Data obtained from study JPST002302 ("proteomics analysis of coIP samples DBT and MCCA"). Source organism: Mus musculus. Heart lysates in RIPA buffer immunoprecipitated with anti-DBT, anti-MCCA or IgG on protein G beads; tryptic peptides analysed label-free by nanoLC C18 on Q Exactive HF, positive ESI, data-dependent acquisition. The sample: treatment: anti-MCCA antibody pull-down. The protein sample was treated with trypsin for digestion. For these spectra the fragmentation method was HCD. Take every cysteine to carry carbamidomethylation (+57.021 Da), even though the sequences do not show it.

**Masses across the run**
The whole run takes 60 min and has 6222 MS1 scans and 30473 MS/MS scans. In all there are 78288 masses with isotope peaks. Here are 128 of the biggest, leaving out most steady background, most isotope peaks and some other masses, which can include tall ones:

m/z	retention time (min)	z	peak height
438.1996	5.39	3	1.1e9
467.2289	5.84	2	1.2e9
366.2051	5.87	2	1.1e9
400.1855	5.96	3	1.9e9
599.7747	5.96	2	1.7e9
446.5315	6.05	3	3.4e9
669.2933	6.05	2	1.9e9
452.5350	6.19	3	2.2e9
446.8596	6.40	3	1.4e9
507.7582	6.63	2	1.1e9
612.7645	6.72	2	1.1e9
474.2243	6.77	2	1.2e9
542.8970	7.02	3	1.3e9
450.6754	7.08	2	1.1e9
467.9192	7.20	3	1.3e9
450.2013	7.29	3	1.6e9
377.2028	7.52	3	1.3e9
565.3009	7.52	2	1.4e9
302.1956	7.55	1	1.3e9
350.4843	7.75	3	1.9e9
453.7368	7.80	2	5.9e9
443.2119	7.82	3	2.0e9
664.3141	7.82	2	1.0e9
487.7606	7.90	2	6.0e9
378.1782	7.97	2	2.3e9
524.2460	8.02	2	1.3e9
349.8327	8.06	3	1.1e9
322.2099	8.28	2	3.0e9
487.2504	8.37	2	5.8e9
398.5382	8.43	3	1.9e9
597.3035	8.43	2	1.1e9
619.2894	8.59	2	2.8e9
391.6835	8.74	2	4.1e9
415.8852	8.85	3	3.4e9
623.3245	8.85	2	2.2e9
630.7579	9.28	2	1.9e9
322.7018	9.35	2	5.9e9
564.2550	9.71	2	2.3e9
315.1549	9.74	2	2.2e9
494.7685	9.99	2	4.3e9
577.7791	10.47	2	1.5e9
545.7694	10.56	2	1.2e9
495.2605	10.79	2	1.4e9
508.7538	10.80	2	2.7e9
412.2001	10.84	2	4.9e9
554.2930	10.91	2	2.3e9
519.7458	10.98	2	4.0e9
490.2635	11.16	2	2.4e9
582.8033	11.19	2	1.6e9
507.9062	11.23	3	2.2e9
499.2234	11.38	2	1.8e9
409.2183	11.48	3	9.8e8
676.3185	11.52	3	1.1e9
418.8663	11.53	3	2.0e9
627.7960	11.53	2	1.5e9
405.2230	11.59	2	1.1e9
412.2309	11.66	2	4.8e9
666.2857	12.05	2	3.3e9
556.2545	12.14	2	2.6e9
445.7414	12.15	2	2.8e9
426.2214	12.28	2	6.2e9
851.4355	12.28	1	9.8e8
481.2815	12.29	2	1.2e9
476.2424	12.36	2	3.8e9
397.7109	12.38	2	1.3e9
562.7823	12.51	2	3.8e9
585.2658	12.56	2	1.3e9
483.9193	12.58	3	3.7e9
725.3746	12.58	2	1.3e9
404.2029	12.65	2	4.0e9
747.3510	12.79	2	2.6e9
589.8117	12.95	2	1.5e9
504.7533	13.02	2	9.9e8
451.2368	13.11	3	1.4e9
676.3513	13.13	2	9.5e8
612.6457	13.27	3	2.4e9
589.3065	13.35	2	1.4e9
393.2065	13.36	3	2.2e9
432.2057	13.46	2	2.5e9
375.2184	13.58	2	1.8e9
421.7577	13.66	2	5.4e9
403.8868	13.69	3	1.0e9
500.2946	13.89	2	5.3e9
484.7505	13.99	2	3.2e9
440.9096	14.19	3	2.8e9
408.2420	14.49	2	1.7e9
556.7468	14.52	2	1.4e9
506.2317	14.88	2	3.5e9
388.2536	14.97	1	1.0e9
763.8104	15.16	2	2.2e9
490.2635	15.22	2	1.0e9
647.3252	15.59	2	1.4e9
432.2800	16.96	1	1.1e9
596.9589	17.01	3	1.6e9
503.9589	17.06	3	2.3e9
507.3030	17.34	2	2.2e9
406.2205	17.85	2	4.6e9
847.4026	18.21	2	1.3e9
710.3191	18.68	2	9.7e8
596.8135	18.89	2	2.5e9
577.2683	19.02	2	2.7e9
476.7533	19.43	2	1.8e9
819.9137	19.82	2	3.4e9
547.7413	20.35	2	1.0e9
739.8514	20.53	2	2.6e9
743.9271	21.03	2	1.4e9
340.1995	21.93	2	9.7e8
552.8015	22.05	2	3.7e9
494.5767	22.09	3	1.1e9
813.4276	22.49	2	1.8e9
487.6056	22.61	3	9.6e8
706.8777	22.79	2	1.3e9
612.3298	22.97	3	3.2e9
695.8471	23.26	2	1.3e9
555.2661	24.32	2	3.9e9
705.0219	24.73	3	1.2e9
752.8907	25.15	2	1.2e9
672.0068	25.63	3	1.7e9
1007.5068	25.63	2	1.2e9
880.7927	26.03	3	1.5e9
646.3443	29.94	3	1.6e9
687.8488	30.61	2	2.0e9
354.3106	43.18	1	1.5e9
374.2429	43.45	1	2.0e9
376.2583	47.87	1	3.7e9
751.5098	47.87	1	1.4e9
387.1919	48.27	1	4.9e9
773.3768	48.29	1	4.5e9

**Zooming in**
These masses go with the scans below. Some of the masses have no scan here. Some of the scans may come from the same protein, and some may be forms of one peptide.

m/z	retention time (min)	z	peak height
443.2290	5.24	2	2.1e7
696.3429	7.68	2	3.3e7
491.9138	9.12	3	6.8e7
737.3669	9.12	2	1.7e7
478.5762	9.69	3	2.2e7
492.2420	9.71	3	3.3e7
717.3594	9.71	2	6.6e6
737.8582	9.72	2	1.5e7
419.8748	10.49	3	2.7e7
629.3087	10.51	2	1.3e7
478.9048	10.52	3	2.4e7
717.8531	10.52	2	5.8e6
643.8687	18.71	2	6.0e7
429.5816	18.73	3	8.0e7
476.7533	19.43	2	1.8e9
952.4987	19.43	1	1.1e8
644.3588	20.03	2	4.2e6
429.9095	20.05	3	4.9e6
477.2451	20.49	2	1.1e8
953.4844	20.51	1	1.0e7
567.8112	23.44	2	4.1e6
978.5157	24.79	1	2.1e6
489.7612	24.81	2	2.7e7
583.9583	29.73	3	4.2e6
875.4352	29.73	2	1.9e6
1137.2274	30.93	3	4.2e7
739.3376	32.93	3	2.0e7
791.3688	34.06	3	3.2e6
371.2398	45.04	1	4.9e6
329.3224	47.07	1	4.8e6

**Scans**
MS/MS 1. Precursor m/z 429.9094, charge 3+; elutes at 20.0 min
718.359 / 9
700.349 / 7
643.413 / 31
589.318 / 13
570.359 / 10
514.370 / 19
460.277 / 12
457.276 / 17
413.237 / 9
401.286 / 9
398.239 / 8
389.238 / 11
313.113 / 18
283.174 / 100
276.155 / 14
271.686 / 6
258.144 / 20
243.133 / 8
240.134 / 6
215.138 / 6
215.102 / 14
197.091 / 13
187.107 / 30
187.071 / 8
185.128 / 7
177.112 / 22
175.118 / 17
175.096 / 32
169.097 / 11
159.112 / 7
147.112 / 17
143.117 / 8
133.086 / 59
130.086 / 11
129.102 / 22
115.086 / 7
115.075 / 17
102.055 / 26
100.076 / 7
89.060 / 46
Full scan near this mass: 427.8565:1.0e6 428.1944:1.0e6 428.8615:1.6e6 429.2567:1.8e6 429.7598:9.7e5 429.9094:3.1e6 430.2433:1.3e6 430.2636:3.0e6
What each peak is: y1 147.11; y2 276.16; y3 389.24; y4 460.28; y5 589.32; y6 718.36; b5 457.28; b6 570.36; y1-H2O 129.10; y1-NH3 130.09; y2-H2O 258.14; y6-H2O 700.35; immonium E 102.06
Peptide call: SKLAGLEEALQ(+0.98)K
Posterior probability: 99%

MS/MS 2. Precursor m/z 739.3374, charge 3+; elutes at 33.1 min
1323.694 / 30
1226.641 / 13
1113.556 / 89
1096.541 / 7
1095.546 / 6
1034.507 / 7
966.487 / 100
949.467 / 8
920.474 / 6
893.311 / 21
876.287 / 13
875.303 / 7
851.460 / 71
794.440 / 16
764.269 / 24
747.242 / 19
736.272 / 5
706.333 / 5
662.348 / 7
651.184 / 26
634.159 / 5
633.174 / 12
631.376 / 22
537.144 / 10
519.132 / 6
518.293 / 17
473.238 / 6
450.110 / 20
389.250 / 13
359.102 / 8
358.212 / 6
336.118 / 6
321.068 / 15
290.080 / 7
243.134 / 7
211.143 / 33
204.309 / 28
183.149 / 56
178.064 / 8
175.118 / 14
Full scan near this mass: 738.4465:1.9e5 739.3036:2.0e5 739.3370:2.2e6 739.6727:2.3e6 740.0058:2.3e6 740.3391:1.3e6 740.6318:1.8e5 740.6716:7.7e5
What each peak is: y1 175.12; y3 389.25; y4 518.29; y5 631.38; y6 794.44; y7 851.46; y8 966.49; y9 1113.56; y10 1226.64; y11 1323.69; y11 2+ 662.35; b2 321.07; b3 450.11; b4 537.14; b5 651.18; b6 764.27; b7 893.31; y8-NH3 949.47; y9-H2O 1095.55; b4-H2O 519.13; b5-H2O 633.17; b5-NH3 634.16; b6-NH3 747.24; b7-H2O 875.30; b7-NH3 876.29; a6 736.27; PL-CO internal 183.15; PL internal 211.14; LE internal 243.13; CE internal 290.08; S(+27.99)GY internal 336.12; PLF internal 358.21; PLFS(+27.99) internal 473.24; y9-H2O 13C 1096.54
Peptide call: CCESNLEPLFS(+27.99)GYIETLR
Posterior probability: 90%

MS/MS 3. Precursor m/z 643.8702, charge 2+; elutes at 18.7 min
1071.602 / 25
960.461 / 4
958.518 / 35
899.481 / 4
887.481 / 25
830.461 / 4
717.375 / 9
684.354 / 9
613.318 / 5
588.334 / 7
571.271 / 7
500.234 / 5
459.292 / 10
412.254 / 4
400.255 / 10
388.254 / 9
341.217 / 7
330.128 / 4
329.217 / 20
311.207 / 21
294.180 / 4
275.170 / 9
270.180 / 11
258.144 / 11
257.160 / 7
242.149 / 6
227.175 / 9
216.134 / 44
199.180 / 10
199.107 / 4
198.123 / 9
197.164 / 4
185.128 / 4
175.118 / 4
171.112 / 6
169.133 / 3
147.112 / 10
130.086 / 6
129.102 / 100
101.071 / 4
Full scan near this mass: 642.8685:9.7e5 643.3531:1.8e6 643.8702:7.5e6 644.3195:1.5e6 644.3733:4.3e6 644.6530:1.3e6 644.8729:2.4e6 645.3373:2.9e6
Against scan 1, this peptide measures about 0.98 Da lighter. Shared peaks include that scan's y1. Shifted by that mass: that scan's y2 to 275.17, y3 to 388.25, y4 to 459.29, y5 to 588.33, y6 to 717.38.
What each peak is: y1 147.11; y2 275.17; y3 388.25; y4 459.29; y5 588.33; y6 717.38; y7 830.46; y8 887.48; y9 958.52; y10 1071.60; b2 216.13; b3 329.22; b4 400.26; b9 899.48; y1-H2O 129.10; y1-NH3 130.09; y2-H2O 257.16; y2-NH3 258.14; b2-H2O 198.12; b2-NH3 199.11; b3-H2O 311.21; GL internal 171.11; LA internal 185.13; LQ internal 242.15; EEA internal 330.13; immonium Q 101.07
Peptide call: SKLAGLEEALQK
Posterior probability: 99%

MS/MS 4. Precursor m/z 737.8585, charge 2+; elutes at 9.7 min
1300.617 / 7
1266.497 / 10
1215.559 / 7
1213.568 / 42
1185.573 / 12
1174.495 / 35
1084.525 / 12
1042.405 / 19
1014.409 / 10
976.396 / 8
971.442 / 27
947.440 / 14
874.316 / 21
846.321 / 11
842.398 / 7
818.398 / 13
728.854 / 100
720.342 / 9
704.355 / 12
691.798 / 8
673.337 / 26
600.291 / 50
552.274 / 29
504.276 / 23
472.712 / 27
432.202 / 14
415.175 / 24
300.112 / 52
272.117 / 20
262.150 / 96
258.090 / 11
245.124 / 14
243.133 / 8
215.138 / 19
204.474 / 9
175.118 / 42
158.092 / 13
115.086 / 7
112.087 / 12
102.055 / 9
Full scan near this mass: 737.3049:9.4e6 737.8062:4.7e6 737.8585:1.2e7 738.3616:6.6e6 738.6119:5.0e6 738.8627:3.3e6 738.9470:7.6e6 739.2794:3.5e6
What each peak is: y1 175.12; y2 262.15; y4 504.28; y6 704.36; y7 818.40; y8 947.44; y9 2+ 552.27; y11 2+ 673.34; b2 243.13; b7 842.40; b8 971.44; b9 1084.53; b10 1213.57; y1-NH3 158.09; y2-NH3 245.12; y10-NH3 1215.56; a1 102.06; a2 215.14; a10 1185.57; precursor-H2O 2+ 728.85; immonium R-NH3 112.09
Peptide call: Q(+0.98)LERENAELESR
Posterior probability: 99%

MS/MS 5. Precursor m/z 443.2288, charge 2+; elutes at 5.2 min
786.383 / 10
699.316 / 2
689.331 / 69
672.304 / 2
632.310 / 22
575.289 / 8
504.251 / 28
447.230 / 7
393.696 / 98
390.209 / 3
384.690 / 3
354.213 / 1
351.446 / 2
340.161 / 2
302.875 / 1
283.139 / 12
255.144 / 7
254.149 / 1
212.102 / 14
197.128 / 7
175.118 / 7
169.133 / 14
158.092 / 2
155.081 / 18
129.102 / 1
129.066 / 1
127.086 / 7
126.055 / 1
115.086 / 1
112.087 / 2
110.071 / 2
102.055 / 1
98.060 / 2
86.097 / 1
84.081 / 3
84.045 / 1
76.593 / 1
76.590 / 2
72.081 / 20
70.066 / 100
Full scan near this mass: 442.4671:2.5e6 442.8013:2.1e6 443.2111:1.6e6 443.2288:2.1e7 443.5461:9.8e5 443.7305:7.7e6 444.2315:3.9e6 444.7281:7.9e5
What each peak is: y1 175.12; y4 390.21; y5 447.23; y6 504.25; y7 575.29; y8 632.31; y9 689.33; y10 786.38; y10 2+ 393.70; b2 197.13; b3 254.15; y1-NH3 158.09; y9-NH3 672.30; y10-H2O 2+ 384.69; a2 169.13; PG-CO internal 127.09; GA internal 129.07; PG internal 155.08; PGG internal 212.10; PGGA internal 283.14; PGGAG internal 340.16; immonium P 70.07; immonium V 72.08; immonium R-NH3 112.09
Peptide call: VPGGAGGGSAR
Posterior probability: 99%

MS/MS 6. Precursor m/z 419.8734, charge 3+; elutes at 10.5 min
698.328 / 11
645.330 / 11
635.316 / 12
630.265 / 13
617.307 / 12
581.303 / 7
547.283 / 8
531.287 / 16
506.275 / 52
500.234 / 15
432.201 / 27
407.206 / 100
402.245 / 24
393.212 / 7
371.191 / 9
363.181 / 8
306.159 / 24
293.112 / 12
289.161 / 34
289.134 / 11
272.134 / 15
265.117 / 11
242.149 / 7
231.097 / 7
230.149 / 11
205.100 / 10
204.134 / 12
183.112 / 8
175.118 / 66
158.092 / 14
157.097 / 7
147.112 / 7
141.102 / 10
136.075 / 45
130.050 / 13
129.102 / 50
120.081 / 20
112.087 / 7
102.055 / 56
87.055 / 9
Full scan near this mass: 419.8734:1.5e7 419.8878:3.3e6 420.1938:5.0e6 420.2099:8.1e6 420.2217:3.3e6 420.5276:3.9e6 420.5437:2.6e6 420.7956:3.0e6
What each peak is: y1 175.12; y2 306.16; y3 407.21; y4 506.28; y5 635.32; b2 230.15; b3 393.21; y1-NH3 158.09; y2-NH3 289.13; y5-H2O 617.31; ET internal 231.10; YE-CO internal 265.12; YE internal 293.11; immonium E 102.06; immonium R-NH3 112.09; immonium Y 136.08
Peptide call: TKYETEVTMR
Posterior probability: 90%

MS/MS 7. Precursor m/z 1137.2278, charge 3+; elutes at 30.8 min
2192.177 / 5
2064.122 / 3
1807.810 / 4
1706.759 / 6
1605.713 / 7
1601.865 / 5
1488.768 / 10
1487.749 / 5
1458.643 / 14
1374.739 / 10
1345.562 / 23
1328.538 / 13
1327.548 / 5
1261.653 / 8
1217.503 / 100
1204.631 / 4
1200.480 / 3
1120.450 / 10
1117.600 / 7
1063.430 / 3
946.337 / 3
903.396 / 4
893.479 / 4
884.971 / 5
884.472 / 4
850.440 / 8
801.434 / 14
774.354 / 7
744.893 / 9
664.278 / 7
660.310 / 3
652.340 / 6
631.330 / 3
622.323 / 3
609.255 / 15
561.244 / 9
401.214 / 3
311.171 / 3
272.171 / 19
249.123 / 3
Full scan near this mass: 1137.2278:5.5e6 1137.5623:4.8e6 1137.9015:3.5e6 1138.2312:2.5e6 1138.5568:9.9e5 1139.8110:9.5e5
What each peak is: none made
Peptide call: no reliable match

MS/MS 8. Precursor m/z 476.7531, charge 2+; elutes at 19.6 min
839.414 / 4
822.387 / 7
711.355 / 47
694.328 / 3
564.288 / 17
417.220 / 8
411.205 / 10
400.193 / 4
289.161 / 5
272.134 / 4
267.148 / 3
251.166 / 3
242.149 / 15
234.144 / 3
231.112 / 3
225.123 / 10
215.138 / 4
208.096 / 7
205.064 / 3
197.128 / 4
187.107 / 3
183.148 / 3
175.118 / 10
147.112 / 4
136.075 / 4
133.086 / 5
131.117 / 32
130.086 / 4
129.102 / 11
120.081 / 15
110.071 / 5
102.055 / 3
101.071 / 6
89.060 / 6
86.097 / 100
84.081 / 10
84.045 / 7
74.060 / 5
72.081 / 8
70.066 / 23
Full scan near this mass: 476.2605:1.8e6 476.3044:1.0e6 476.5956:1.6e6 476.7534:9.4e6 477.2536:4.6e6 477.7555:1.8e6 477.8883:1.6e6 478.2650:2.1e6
What each peak is: y1 175.12; y2 289.16; y3 417.22; y4 564.29; y5 711.36; y6 839.41; b2 242.15; y2-NH3 272.13; y3-NH3 400.19; y5-NH3 694.33; y6-NH3 822.39; b2-NH3 225.12; immonium Q-NH3 84.05; immonium L/I 86.10; immonium Q 101.07; immonium F 120.08
Peptide call: LQFFQNR
Posterior probability: 99%

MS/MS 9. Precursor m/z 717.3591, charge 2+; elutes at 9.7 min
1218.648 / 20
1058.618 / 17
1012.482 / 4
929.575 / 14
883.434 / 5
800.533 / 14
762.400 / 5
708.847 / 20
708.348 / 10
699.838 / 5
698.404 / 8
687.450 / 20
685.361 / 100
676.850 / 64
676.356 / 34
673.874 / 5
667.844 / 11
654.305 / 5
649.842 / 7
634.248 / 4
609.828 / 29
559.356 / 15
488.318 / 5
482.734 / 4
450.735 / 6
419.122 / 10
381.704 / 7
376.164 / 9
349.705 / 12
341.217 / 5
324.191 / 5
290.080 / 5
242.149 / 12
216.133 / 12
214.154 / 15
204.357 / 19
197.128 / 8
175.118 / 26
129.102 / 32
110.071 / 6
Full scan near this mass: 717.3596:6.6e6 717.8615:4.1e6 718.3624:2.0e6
What each peak is: y1 175.12; y6 762.40; y6 2+ 381.70; y8 2+ 482.73; b2 242.15; b3 341.22; y6-CH4SO 698.40; y6-CH4SO 2+ 349.71; y8-CH4SO 2+ 450.74; b3-NH3 324.19; b6-H2O 654.31; a2 214.15; precursor-CH4SO 2+ 685.36; precursor-H2O 2+ 708.35; precursor-NH3 2+ 708.85
Peptide call: QLVESDM(+15.99)NGLRR
Posterior probability: 90%

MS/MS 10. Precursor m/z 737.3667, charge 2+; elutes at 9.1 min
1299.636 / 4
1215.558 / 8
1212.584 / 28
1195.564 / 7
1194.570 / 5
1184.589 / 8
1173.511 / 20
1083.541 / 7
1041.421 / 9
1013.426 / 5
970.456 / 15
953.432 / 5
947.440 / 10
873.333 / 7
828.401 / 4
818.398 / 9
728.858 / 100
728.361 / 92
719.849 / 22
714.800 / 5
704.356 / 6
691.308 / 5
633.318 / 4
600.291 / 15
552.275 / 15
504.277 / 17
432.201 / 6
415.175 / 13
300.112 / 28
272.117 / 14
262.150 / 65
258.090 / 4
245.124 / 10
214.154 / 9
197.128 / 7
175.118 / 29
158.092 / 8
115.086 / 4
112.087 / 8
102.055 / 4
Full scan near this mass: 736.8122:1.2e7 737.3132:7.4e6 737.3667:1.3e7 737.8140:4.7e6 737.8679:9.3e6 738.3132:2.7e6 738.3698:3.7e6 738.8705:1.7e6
Relative to scan 4, this peptide measures about 0.98 Da lighter. Recurring here: scan 4's y1, y2, y4, y6, y7, y8 and y9 2+. Moved by the same mass: that scan's b8 to 970.46, b9 to 1083.54, b10 to 1212.58.
What each peak is: y1 175.12; y2 262.15; y4 504.28; y5 633.32; y6 704.36; y7 818.40; y8 947.44; y9 2+ 552.28; b8 970.46; b9 1083.54; b10 1212.58; y1-NH3 158.09; y2-NH3 245.12; y10-NH3 1215.56; b8-NH3 953.43; b10-H2O 1194.57; b10-NH3 1195.56; a2 214.15; a10 1184.59; precursor-H2O 2+ 728.36; precursor-NH3 2+ 728.86; immonium E 102.06; immonium R-NH3 112.09
Peptide call: QLERENAELESR
Posterior probability: 99%

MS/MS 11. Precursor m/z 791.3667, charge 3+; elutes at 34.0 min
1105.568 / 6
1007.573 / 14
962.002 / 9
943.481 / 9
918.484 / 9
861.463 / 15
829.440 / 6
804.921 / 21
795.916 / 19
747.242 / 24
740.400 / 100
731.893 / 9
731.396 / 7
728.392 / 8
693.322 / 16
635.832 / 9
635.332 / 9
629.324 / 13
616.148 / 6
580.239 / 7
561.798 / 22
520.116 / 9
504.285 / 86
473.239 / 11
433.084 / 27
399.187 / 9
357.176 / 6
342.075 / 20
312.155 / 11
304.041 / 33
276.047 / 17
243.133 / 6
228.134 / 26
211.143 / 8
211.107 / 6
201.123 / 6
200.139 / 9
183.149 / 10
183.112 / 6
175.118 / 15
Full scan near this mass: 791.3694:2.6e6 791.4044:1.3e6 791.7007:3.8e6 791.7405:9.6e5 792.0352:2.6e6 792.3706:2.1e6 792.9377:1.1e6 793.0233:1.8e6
What each peak is: y1 175.12; y8 2+ 504.29; y9 2+ 561.80; y10 2+ 635.33; y12 2+ 740.40; y13 2+ 804.92; y14 2+ 861.46; y15 2+ 918.48; y16 2+ 962.00; y9-NH3 1105.57; y12-H2O 2+ 731.40; y12-NH3 2+ 731.89; y13-H2O 2+ 795.92; b6-NH3 747.24; PL-CO internal 183.15; NL-CO internal 200.14; PL internal 211.14; NL internal 228.13; LE internal 243.13; NLE internal 357.18; PLFS(+27.99) internal 473.24; PLFS(+27.99)GY internal 693.32; y10 2+ 13C 635.83
Peptide call: CCESNLEPLFS(+27.99)GYIETLRR
Posterior probability: 80%
Other contenders: CCESNLEPLFSGYIET(+27.99)LRR (5%)
Same sequence; the site is what is uncertain.

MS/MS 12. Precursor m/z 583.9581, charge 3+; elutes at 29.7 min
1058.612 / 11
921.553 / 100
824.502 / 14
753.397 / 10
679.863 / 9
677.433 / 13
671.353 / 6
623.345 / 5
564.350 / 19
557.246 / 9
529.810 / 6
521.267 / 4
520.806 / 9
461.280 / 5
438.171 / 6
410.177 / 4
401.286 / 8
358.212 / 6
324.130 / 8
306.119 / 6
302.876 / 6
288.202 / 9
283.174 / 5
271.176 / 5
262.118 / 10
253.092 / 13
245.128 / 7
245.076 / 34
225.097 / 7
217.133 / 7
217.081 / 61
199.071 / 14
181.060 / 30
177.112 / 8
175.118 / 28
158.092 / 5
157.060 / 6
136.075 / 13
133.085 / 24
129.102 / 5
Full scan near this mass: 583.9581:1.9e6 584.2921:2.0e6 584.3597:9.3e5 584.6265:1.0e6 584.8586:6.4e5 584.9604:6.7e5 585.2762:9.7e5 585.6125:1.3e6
What each peak is: y1 175.12; y2 288.20; y3 401.29; y4 564.35; y5 677.43; y6 824.50; y7 921.55; y7 2+ 461.28; y8 1058.61; y8 2+ 529.81; y11 2+ 679.86; y12 2+ 753.40; b2 245.08; y1-NH3 158.09; y2-NH3 271.18; y11-NH3 2+ 671.35; a2 217.08; PF-CO internal 217.13; DH-CO internal 225.10; PF internal 245.13; DH internal 253.09; FN internal 262.12; ADH internal 324.13; PFI internal 358.21; NADH internal 438.17; immonium Y 136.08
Peptide call: DEFNADHPFIYIIR
Posterior probability: 99%
Source protein: Serpin B5 (Serpinb5, P70124)

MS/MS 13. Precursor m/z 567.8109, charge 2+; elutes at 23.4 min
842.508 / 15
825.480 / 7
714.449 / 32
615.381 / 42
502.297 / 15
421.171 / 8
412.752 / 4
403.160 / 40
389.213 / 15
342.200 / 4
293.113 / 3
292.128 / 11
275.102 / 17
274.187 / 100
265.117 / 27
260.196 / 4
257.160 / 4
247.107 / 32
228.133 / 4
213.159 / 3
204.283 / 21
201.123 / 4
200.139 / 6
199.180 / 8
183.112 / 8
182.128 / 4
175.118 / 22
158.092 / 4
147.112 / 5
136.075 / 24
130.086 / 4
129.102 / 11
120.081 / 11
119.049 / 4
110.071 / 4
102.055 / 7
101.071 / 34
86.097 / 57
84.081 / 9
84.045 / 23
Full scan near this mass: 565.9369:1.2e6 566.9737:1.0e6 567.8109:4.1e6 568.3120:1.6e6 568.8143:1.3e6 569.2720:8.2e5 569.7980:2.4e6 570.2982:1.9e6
What each peak is: y1 175.12; y2 274.19; y3 389.21; y4 502.30; y5 615.38; y6 714.45; y7 842.51; b2 293.11; b3 421.17; y1-NH3 158.09; y2-NH3 257.16; y7-NH3 825.48; y7-H2O 2+ 412.75; b2-H2O 275.10; b3-H2O 403.16; a1 102.06; a2 265.12; QV-CO internal 200.14; VL internal 213.16; QV internal 228.13; YQ internal 292.13; LLD internal 342.20; immonium E-H2O 84.05; immonium L/I 86.10; immonium Q 101.07; immonium Y 136.08
Peptide call: EYQVLLDVR
Posterior probability: 99%

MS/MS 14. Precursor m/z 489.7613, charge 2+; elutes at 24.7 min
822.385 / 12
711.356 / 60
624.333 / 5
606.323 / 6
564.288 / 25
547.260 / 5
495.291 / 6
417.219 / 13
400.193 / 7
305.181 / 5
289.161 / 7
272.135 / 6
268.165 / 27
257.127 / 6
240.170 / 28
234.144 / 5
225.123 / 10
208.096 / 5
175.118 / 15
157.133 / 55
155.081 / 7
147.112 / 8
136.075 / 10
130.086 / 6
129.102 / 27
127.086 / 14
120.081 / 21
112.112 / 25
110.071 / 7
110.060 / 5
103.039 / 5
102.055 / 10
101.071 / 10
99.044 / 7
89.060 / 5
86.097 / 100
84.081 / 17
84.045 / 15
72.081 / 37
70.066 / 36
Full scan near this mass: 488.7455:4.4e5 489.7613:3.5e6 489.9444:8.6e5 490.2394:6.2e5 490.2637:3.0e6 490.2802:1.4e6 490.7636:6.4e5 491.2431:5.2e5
Against scan 8, this peptide measures about 26.02 Da heavier. Recurring here: scan 8's y1, y2, y3, y4 and y5. Moved by the same mass: that scan's b2 to 268.17.
What each peak is: y1 175.12; y2 289.16; y3 417.22; y4 564.29; y5 711.36; b2 268.17; y2-NH3 272.14; y3-NH3 400.19; y4-NH3 547.26; y6-NH3 822.39; a1 112.11; a2 240.17; immonium Q-NH3 84.05; immonium L/I 86.10; immonium Q 101.07; immonium F 120.08
Peptide call: (+26.02)-LQFFQNR
Posterior probability: 90%

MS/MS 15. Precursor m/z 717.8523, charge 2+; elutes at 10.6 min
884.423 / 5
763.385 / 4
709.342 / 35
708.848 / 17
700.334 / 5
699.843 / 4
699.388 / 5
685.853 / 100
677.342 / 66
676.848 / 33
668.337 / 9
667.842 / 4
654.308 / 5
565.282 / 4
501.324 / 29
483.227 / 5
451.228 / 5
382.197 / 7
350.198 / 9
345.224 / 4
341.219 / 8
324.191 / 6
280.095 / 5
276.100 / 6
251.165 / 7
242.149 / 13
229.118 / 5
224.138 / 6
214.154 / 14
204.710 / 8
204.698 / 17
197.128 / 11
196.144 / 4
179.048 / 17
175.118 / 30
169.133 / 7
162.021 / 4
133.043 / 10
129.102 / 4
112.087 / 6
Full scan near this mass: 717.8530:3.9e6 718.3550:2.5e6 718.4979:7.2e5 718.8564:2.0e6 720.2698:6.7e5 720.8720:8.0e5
Relative to scan 9, this peptide measures about 0.99 Da heavier. Recurring here: that scan's b2, b3 and y1. Shifted by that mass, divided by the ion's charge: scan 9's y6 to 763.39, y6 2+ to 382.20, y8 2+ to 483.23.
What each peak is: y1 175.12; y4 501.32; y6 763.39; y6 2+ 382.20; y8 2+ 483.23; b2 242.15; b3 341.22; y6-CH4SO 699.39; y6-CH4SO 2+ 350.20; y8-CH4SO 2+ 451.23; b2-H2O 224.14; b3-NH3 324.19; b6-H2O 654.31; a2 214.15; precursor-CH4SO 2+ 685.85; precursor-H2O 2+ 708.85; precursor-NH3 2+ 709.34; immonium R-NH3 112.09
Peptide call: QLVESDM(+15.99)N(+0.98)GLRR
Posterior probability: 99%

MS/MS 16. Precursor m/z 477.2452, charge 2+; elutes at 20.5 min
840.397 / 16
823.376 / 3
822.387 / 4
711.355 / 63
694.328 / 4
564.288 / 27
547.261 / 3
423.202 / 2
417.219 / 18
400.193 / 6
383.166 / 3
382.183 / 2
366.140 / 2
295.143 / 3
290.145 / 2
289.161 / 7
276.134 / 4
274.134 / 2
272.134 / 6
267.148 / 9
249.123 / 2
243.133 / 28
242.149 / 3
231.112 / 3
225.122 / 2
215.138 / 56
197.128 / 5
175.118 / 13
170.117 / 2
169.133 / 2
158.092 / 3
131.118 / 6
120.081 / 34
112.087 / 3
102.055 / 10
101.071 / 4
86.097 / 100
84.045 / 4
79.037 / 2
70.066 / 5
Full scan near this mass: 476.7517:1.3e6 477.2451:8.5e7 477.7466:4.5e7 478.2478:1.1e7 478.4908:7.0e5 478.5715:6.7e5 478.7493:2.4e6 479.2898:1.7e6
Against scan 8, this peptide measures about 0.98 Da heavier. Recurring here: scan 8's y1, y2, y3, y4 and y5. Shifted by that mass: scan 8's b2 to 243.13, y6 to 840.40.
What each peak is: y1 175.12; y2 289.16; y3 417.22; y4 564.29; y5 711.36; y6 840.40; b2 243.13; y1-NH3 158.09; y2-NH3 272.13; y3-NH3 400.19; y4-NH3 547.26; y4-NH3 2+ 274.13; y5-NH3 694.33; y6-NH3 823.38; b2-H2O 225.12; a2 215.14; FF-CO internal 267.15; FQ internal 276.13; FF internal 295.14; FFQ internal 423.20; immonium Q-NH3 84.05; immonium L/I 86.10; immonium Q 101.07; immonium R-NH3 112.09; immonium F 120.08
Peptide call: LQ(+0.98)FFQNR
Posterior probability: 99%

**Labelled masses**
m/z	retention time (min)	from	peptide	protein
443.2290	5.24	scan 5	VPGGAGGGSAR	-
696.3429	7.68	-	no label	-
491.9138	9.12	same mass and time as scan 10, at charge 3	QLERENAELESR	-
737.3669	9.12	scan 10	QLERENAELESR	-
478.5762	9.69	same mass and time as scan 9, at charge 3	QLVESDM(+15.99)NGLRR	-
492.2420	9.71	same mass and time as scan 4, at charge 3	Q(+0.98)LERENAELESR	-
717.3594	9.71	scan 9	QLVESDM(+15.99)NGLRR	-
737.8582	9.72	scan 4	Q(+0.98)LERENAELESR	-
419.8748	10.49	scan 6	TKYETEVTMR	-
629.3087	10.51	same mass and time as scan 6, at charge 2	TKYETEVTMR	-
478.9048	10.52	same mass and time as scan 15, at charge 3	QLVESDM(+15.99)N(+0.98)GLRR	-
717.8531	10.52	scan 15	QLVESDM(+15.99)N(+0.98)GLRR	-
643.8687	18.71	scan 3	SKLAGLEEALQK	-
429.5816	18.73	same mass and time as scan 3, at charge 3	SKLAGLEEALQK	-
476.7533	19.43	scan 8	LQFFQNR	-
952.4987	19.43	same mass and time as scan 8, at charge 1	LQFFQNR	-
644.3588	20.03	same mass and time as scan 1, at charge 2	SKLAGLEEALQ(+0.98)K	-
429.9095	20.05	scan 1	SKLAGLEEALQ(+0.98)K	-
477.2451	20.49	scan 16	LQ(+0.98)FFQNR	-
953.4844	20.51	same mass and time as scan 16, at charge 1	LQ(+0.98)FFQNR	-
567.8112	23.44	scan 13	EYQVLLDVR	-
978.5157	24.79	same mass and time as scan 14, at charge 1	(+26.02)-LQFFQNR	-
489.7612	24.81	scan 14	(+26.02)-LQFFQNR	-
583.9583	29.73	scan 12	DEFNADHPFIYIIR	Serpinb5
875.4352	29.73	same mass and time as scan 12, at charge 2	DEFNADHPFIYIIR	Serpinb5
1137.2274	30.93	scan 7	no label	-
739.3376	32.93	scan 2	CCESNLEPLFS(+27.99)GYIETLR	-
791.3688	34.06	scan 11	CCESNLEPLFS(+27.99)GYIETLRR (site uncertain)	-
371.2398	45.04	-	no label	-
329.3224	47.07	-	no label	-